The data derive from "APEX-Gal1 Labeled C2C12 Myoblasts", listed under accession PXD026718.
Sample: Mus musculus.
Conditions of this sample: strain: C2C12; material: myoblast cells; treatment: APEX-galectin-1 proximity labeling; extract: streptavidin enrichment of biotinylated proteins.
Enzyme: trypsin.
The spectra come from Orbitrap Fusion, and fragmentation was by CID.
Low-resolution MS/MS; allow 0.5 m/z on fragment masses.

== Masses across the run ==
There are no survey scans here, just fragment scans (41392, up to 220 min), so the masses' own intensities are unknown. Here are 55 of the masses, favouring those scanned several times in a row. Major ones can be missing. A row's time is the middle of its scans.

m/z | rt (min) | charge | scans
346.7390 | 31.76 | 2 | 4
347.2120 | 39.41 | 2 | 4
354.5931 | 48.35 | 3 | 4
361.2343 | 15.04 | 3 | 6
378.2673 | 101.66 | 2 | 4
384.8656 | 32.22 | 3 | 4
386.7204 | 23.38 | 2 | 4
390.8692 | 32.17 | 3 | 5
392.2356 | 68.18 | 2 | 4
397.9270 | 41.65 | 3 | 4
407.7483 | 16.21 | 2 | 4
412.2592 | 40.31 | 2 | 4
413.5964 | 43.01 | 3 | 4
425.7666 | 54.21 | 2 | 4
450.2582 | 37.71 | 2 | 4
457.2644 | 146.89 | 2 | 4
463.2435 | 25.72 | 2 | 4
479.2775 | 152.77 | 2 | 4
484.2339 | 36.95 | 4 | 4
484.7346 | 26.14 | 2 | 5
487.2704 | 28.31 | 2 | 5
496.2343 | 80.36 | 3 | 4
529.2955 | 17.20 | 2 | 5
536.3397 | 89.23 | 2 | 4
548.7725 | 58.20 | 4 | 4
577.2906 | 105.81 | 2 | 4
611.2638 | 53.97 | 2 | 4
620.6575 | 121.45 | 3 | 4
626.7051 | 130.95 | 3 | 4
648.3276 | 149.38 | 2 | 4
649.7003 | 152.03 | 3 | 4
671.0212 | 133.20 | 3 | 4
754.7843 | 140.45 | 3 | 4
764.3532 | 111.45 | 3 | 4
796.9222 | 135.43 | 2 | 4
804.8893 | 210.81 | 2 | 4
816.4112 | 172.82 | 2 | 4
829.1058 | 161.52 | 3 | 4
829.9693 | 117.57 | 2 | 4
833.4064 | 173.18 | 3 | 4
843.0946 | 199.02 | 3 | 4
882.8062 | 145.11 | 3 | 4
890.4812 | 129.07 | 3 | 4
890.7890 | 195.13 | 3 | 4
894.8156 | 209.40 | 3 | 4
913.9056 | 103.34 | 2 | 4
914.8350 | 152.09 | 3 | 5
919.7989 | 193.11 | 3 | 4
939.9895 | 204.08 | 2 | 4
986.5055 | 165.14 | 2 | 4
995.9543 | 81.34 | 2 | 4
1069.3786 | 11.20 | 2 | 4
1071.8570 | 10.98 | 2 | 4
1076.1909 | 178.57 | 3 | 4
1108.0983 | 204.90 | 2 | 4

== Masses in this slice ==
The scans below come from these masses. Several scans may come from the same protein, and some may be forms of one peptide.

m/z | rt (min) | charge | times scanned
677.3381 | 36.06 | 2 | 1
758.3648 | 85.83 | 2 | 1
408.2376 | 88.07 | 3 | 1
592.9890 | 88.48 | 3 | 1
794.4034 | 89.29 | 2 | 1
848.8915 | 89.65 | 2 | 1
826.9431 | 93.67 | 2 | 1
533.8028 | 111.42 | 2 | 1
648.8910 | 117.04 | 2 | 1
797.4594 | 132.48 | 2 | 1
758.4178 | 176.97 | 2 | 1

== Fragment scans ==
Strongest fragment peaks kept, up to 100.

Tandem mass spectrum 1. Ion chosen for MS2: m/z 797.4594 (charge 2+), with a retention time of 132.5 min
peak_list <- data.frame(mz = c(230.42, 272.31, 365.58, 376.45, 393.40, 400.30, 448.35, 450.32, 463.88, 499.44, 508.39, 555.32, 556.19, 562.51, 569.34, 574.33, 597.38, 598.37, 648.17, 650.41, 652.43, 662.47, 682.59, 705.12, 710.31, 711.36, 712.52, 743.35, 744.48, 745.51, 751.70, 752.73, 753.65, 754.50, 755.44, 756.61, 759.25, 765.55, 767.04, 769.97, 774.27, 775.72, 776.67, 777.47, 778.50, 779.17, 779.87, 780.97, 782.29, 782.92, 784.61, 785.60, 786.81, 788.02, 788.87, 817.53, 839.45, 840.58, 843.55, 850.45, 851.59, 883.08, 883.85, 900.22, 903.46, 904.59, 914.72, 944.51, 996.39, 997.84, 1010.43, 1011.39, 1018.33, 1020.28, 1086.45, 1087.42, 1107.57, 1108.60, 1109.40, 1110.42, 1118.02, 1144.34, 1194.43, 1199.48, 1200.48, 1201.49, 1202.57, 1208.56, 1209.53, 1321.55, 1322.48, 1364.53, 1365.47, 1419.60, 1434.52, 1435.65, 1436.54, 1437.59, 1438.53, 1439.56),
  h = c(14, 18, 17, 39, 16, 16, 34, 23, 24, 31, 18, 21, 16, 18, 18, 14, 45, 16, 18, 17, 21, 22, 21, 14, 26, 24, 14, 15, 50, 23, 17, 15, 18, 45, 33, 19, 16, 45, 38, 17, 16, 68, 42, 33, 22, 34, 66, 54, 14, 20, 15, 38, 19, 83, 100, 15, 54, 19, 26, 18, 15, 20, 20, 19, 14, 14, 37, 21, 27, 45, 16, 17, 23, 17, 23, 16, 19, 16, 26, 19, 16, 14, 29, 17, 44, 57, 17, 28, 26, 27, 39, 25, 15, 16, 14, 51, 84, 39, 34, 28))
Rank 1: (+229.16)-GLSSGLVTAALYGR - 0.80; or (+229.16)-YGFIEGNVVIPR via the M+1 peak - 0.05; or another sequence or form - 0.15
Protein: Biotinidase (Btd, Q8CIF4), if the peptide is right
Fragment ions (best match): y4 (508.39); y6 (650.41); y7^2+ (376.45); y8 (850.45); y11 (1107.57); b2 (400.30); b4 (574.33); b6 (744.48); b7 (843.55); b8 (944.51); b10 (1086.45); precursor-H2O^2+ (788.87); b6 isotope (745.51); b10 isotope (1087.42); y11 isotope (1108.60)

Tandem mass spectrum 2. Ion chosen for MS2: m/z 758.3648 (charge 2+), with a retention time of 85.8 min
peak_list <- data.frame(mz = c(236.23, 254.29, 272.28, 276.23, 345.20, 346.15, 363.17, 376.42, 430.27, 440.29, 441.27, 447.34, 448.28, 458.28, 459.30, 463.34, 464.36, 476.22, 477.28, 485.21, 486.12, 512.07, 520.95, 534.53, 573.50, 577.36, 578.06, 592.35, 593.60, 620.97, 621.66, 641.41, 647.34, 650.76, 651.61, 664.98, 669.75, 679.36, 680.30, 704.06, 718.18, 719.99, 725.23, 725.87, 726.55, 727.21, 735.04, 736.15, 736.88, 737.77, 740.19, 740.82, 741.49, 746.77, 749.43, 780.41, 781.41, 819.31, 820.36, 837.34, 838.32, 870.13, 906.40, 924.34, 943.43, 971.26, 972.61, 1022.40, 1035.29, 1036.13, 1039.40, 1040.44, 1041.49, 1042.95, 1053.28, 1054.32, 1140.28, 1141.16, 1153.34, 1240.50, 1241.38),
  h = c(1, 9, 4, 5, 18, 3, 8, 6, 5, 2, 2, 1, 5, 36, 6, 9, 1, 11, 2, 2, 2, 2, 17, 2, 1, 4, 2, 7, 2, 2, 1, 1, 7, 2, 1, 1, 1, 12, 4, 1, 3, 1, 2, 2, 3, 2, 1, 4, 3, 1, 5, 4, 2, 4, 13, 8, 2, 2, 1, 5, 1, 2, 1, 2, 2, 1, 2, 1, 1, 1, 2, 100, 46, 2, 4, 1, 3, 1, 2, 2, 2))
Rank 1: DC(+57.02)SLPYTSESK(+229.16) - 0.99
Protein: Fibulin-1 (Fbln1, Q08879)
Fragment ions: y1 (376.42); y2 (463.34); y3 (592.35); y4 (679.36); y5 (780.41); y7 (1040.44); y7^2+ (520.95); y8^2+ (577.36); y9^2+ (620.97); b3 (363.17); b4 (476.22); b6 (736.15); b7 (837.34); b8 (924.34); b9 (1053.28); b3-H2O (345.20); b4-H2O (458.28); a4 (448.28); precursor-H2O^2+ (749.43); b4-H2O isotope (459.30); y2 isotope (464.36); b4 isotope (477.28); y4 isotope (680.30); y5 isotope (781.41); b7 isotope (838.32); y7 isotope (1041.49); b9 isotope (1054.32)

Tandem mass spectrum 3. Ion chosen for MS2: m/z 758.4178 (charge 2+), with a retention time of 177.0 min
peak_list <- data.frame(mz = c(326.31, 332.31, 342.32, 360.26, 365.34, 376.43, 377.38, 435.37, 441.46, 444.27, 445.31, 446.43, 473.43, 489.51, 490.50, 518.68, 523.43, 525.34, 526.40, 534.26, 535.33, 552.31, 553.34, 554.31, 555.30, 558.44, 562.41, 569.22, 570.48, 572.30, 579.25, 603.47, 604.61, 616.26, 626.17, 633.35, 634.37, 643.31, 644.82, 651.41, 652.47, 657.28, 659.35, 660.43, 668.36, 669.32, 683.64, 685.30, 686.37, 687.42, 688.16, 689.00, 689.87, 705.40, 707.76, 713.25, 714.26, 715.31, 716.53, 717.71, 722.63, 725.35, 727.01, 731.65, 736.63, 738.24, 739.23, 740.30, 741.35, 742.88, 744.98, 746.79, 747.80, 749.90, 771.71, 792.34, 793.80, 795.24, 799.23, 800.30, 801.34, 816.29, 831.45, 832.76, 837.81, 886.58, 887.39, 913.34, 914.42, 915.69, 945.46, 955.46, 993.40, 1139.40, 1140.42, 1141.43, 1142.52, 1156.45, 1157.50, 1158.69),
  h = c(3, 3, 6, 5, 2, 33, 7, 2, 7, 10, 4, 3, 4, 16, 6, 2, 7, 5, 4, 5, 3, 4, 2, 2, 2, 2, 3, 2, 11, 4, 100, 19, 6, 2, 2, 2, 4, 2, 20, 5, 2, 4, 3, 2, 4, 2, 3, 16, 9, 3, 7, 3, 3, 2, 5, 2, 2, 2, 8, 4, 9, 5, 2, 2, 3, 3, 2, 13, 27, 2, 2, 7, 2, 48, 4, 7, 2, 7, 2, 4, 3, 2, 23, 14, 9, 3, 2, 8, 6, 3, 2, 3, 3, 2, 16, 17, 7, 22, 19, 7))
Rank 1: (+229.16)-EM(+15.99)PFYINK(+229.16) - 0.55; or another sequence or form - 0.45
Protein: R86 (Serpinb9b, Q9DAV6), if the peptide is right
Fragment ions: y1 (376.43); y3 (603.47); y7^2+ (579.25); b7 (1140.42); b5 or y5 (913.34); y1 isotope (377.38); y3 isotope (604.61)

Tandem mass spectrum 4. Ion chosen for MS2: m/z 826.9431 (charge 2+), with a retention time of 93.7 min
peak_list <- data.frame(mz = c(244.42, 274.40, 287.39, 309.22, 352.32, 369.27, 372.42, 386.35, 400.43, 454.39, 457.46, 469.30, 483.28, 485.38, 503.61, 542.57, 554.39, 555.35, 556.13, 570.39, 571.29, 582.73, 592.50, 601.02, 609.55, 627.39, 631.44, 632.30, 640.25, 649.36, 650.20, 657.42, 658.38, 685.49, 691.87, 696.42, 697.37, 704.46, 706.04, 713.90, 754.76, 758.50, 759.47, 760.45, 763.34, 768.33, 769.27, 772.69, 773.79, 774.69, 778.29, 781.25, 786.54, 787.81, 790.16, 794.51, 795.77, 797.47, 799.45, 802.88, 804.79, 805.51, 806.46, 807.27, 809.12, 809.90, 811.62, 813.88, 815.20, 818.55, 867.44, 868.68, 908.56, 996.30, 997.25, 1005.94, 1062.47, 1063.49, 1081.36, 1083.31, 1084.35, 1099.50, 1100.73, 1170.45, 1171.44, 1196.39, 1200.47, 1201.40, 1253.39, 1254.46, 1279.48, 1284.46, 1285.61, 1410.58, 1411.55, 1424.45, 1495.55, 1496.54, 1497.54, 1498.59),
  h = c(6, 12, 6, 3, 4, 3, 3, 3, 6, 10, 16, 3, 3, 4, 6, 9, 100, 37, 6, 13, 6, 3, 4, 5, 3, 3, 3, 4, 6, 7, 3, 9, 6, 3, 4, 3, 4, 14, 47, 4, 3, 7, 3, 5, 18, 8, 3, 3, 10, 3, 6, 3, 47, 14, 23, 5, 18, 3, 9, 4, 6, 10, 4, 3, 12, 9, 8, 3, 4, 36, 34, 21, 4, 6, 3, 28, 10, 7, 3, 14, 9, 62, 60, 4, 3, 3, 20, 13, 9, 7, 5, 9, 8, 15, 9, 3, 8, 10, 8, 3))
Rank 1: (+229.16)-GLGLSEPTDAGGPPR - 0.99
Protein: Scavenger receptor class F member 2 (Scarf2, P59222)
Fragment ions: y3 (369.27); y5 (483.28); y6 (554.39); y9 (867.44); y11 (1083.31); y13 (1253.39); b1 (287.39); b2 (400.43); b3 (457.46); b4 (570.39); b5 (657.42); b6 (786.54); b9 (1099.50); b12 (1284.46); b6-H2O (768.33); a2 (372.42); a6 (758.50); y11^2+ or a4 (542.57); y6 isotope (555.35); b4 isotope (571.29); b6-H2O isotope (769.27); y11 isotope (1084.35); y13 isotope (1254.46); b12 isotope (1285.61)

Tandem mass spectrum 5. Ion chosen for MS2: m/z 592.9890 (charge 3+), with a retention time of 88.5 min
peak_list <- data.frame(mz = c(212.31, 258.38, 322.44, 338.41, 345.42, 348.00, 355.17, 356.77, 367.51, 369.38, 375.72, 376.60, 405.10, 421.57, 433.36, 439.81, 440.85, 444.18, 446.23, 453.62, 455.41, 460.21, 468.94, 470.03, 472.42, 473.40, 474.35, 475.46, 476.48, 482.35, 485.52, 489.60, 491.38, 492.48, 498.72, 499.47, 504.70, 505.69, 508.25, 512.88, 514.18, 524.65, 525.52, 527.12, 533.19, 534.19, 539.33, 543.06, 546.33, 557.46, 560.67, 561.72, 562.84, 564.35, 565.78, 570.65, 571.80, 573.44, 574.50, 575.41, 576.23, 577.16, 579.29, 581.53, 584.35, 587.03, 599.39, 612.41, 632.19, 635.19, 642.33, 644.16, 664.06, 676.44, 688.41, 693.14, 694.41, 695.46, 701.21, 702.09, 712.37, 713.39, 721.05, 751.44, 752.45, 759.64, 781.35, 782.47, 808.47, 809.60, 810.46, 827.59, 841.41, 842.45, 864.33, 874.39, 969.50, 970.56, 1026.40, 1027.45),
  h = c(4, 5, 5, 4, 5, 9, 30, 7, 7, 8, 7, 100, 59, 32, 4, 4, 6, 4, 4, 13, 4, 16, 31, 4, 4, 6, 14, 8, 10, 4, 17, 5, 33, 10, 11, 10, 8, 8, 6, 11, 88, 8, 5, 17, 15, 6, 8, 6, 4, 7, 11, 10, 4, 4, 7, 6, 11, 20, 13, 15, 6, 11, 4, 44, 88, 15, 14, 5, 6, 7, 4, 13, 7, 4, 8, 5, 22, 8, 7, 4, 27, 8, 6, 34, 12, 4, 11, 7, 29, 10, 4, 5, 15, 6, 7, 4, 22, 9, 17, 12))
Rank 1: (+229.16)-GPAGSIEQGPYDK(+229.16) - 0.99
Protein: Chloride channel CLIC-like protein 1 (Clcc1, Q99LI2)
Fragment ions: y2 (491.38); y4 (751.44); y5 (808.47); y5^2+ (405.10); y6^2+ (468.94); y7^2+ (533.19); b3 (455.41); b5 (599.39); b6 (712.37); b7 (841.41); b7^2+ (421.57); b8 (969.50); b8^2+ (485.52); b9 (1026.40); b9^2+ (514.18); b11^2+ (644.16); y2-NH3 (474.35); b6-H2O (694.41); b8-H2O^2+ (476.48); y4^2+ or y1 (376.60); precursor-H2O^3+ (587.03); y2 isotope (492.48); b6-H2O isotope (695.46); b6 isotope (713.39); y4 isotope (752.45); y5 isotope (809.60); b7 isotope (842.45); b8 isotope (970.56); b9 isotope (1027.45)

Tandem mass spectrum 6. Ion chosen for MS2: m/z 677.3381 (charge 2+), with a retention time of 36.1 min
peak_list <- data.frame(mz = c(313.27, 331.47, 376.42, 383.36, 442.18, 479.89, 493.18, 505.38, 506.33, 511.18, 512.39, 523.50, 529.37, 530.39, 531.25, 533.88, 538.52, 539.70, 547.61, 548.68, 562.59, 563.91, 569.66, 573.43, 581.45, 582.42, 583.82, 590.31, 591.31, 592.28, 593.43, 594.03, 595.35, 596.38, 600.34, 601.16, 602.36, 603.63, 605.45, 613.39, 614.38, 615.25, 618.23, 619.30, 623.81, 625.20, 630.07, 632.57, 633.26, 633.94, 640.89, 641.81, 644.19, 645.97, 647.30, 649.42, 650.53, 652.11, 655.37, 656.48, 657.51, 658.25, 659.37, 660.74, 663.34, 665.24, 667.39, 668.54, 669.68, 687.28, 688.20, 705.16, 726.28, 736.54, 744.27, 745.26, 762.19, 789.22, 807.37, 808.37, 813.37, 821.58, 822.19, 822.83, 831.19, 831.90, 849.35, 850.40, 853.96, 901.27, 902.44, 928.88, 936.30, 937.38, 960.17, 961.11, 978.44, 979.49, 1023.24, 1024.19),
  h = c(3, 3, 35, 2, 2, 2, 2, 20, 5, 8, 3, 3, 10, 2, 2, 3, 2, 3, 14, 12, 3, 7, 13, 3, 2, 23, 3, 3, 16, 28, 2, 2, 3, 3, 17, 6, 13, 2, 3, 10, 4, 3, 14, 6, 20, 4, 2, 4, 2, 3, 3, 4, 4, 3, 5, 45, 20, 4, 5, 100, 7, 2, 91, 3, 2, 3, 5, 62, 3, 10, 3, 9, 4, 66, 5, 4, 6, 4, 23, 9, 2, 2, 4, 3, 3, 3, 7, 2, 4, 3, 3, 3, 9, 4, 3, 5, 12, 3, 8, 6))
Rank 1: TASASEASGSEK(+229.16) - 0.99
Protein: Scavenger receptor class F member 2 (Scarf2, P59222)
Fragment ions: y1 (376.42); y2 (505.38); y3 (592.28); y4 (649.42); y5 (736.54); y6 (807.37); y7 (936.30); y10^2+ (591.31); b7 (618.23); b8 (705.16); b10 (849.35); b11 (978.44); y10-H2O^2+ (582.42); b4-H2O (313.27); b6-H2O (529.37); b7-H2O (600.34); b8-H2O (687.28); precursor-H2O^2+ (668.54); y2 isotope (506.33); b6-H2O isotope (530.39); y3 isotope (593.43); b7-H2O isotope (601.16); b7 isotope (619.30); y4 isotope (650.53); b8-H2O isotope (688.20); y6 isotope (808.37); b10 isotope (850.40); y7 isotope (937.38); b11 isotope (979.49)

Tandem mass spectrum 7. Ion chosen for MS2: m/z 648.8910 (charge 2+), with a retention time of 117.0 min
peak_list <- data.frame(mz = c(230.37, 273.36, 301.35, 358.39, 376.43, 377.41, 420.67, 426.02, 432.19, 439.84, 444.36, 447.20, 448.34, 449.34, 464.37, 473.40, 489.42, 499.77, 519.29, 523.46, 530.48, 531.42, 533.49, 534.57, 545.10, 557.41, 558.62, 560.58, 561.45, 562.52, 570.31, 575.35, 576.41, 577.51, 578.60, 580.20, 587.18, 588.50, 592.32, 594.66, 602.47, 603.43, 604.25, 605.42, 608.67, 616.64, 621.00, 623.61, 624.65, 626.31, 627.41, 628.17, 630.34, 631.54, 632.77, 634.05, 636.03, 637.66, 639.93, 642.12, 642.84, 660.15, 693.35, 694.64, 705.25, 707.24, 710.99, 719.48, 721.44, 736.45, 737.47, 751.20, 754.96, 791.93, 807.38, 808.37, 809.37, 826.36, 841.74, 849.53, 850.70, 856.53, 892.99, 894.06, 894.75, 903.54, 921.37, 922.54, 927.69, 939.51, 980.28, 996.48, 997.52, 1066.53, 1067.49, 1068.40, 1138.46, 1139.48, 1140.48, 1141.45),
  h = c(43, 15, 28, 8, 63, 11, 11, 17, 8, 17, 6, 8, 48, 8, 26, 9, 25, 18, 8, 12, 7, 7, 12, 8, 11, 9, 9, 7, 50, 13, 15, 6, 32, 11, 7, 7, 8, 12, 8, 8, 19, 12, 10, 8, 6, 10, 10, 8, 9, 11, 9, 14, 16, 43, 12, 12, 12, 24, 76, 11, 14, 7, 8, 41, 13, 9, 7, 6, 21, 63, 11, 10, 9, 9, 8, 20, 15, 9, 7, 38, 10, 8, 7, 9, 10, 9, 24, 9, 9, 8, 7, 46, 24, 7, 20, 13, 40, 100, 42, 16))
Rank 1: (+229.16)-AFLC(+57.02)SLK(+229.16) - 0.99
Protein: CKLF-like MARVEL transmembrane domain-containing protein 3 (Cmtm3, Q99LJ5)
Fragment ions: y1 (376.43); y2 (489.42); y3 (576.41); y4 (736.45); y5 (849.53); y6 (996.48); b1 (301.35); b2 (448.34); b3 (561.45); b4 (721.44); b5 (808.37); y1-H2O (358.39); y4-NH3 (719.48); b6-H2O (903.54); a3 (533.49); precursor-H2O^2+ (639.93); y1 isotope (377.41); b2 isotope (449.34); b3 isotope (562.52); y3 isotope (577.51); y4 isotope (737.47); y5 isotope (850.70); y6 isotope (997.52)

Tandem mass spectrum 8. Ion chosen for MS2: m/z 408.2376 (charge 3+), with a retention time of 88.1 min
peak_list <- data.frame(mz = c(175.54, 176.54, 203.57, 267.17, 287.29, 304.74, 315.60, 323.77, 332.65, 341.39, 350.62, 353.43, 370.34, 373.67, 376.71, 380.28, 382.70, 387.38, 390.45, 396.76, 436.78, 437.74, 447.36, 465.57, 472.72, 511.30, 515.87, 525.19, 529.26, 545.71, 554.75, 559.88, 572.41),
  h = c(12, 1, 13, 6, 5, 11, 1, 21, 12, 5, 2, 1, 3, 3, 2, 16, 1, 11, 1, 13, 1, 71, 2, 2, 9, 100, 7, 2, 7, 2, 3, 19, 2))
Rank 1: DSFDIIK(+229.16)R - 0.90
Protein: Fibulin-1 (Fbln1, Q08879)
Fragment ions: y1 (175.54); y2^2+ (267.17); y5^2+ (437.74); y6^2+ (511.30); y7^2+ (554.75); y7^3+ (370.34); b2 (203.57); b7^2+ (525.19)

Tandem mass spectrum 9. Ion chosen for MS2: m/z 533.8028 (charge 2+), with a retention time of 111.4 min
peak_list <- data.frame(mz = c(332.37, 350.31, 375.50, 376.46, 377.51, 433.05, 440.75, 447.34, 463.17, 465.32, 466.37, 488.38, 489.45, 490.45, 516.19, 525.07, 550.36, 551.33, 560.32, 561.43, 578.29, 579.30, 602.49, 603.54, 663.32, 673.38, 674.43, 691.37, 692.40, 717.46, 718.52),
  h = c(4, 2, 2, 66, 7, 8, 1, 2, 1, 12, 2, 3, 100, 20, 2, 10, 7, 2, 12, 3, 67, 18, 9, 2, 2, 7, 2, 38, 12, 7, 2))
Rank 1: DSFDIIK(+229.16) - 0.99
Protein: Fibulin-1 (Fbln1, Q08879)
Fragment ions: y1 (376.46); y2 (489.45); y3 (602.49); y4 (717.46); y5^2+ (433.05); b4 (465.32); b5 (578.29); b6 (691.37); b5-H2O (560.32); b6-H2O (673.38); a5 (550.36); precursor-H2O^2+ (525.07); y1 isotope (377.51); b4 isotope (466.37); y2 isotope (490.45); b5-H2O isotope (561.43); b5 isotope (579.30); y3 isotope (603.54); b6-H2O isotope (674.43); b6 isotope (692.40); y4 isotope (718.52)

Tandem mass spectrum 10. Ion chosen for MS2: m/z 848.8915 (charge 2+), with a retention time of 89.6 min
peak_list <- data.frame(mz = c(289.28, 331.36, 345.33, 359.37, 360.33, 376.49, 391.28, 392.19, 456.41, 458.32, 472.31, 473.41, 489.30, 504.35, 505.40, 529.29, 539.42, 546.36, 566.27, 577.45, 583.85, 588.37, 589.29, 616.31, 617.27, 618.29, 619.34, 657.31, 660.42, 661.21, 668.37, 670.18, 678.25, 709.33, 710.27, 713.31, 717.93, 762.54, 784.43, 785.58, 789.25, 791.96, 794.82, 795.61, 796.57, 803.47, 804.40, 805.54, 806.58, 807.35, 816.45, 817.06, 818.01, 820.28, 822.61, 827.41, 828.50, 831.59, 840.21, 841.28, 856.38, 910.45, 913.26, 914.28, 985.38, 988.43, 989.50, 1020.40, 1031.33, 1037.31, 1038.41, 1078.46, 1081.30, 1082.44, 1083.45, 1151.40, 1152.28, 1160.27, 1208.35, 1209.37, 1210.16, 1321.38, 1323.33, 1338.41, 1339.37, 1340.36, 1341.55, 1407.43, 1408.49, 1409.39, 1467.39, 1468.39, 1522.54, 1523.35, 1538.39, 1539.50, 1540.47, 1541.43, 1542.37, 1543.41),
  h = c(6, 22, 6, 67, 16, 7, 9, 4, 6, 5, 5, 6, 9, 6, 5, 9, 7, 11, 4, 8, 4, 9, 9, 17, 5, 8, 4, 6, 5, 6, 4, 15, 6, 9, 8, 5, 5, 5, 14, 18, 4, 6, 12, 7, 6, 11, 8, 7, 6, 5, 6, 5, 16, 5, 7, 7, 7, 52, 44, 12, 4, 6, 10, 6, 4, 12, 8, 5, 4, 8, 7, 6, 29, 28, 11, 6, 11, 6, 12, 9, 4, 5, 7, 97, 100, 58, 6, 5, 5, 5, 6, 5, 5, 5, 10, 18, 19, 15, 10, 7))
Rank 1: (+229.16)-EPC(+57.02)PAGFYGPGC(+57.02)R - 0.99
Protein: Scavenger receptor class F member 2 (Scarf2, P59222)
Fragment ions: y4 (489.30); y5 (546.36); y6 (709.33); y7 (856.38); y8 (913.26); y10 (1081.30); y12 (1338.41); y12^2+ (670.18); b1 (359.37); b2 (456.41); b3 (616.31); b4 (713.31); b5 (784.43); b7 (988.43); b8 (1151.40); b9 (1208.35); b12 (1522.54); y5-NH3 (529.29); a1 (331.36); a3 (588.37); precursor-H2O^2+ (840.21); b1 isotope (360.33); b3 isotope (617.27); y8 isotope (914.28); b7 isotope (989.50); b9 isotope (1209.37); y12 isotope (1339.37); b12 isotope (1523.35)

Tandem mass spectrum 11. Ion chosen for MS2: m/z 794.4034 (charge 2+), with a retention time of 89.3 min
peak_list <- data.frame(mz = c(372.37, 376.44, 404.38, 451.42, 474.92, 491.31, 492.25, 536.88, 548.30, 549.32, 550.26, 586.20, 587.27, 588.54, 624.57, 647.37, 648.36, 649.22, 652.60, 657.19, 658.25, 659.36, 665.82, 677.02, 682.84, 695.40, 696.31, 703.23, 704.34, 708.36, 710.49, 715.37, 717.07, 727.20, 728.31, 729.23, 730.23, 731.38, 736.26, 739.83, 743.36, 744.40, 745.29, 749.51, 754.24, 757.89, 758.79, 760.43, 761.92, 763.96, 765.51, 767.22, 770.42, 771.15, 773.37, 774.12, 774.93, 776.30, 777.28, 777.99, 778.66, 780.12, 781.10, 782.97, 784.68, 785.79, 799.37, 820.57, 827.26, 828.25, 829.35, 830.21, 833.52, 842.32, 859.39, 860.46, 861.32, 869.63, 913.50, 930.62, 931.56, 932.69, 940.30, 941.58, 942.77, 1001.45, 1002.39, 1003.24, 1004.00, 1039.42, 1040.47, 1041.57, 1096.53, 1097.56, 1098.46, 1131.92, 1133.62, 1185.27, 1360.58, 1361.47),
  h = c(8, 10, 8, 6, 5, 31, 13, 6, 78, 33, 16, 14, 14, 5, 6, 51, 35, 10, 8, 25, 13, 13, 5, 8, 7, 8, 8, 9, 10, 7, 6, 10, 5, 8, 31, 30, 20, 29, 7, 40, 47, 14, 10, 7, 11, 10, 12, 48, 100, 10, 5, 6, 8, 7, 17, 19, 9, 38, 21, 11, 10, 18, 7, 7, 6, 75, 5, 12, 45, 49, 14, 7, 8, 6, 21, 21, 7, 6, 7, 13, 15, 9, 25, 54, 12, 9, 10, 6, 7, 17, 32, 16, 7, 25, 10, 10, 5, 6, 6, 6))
Rank 1: MLDSTTLATM(+15.99)MK(+229.16) - 0.30; or MLDSTTLATMM(+15.99)K(+229.16) - 0.20; or another sequence or form - 0.50
Protein: Maestro heat-like repeat family member 8 (Mroh8, E9PYI4), if the peptide is right
Fragment ions (best match): y1 (376.44); y7 (1040.47); b5 (548.30); b8 (833.52); precursor-H2O^2+ (785.79); b5 isotope (549.32); y7 isotope (1041.57)

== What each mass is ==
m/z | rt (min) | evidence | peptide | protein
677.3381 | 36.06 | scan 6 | TASASEASGSEK(+229.16) | Scarf2
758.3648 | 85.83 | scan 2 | DC(+57.02)SLPYTSESK(+229.16) | Fbln1
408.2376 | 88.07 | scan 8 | DSFDIIK(+229.16)R | Fbln1
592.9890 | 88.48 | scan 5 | (+229.16)-GPAGSIEQGPYDK(+229.16) | Clcc1
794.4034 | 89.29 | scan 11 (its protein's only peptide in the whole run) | MLDSTTLATM(+15.99)MK(+229.16) (only a guess) | Mroh8, if the peptide is right (rests on one peptide)
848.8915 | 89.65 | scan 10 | (+229.16)-EPC(+57.02)PAGFYGPGC(+57.02)R | Scarf2
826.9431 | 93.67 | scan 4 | (+229.16)-GLGLSEPTDAGGPPR | Scarf2
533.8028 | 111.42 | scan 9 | DSFDIIK(+229.16) | Fbln1
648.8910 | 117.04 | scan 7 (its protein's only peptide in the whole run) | (+229.16)-AFLC(+57.02)SLK(+229.16) | Cmtm3 (rests on one peptide)
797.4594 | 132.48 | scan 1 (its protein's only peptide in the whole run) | (+229.16)-GLSSGLVTAALYGR (uncertain) | Btd, if the peptide is right (rests on one peptide)
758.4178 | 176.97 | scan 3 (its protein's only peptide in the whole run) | (+229.16)-EM(+15.99)PFYINK(+229.16) (uncertain) | Serpinb9b, if the peptide is right (rests on one peptide)

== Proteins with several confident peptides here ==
- Scans 2, 8 and 9: 3 peptides of Fibulin-1 (Fbln1, Q08879). These scans cover residues 49-59 and 645-652 of its 705 residues.
- Scans 4, 6 and 10: 3 peptides of Scavenger receptor class F member 2 (Scarf2, P59222). These scans cover residues 263-275, 722-736 and 780-791 of its 833 residues.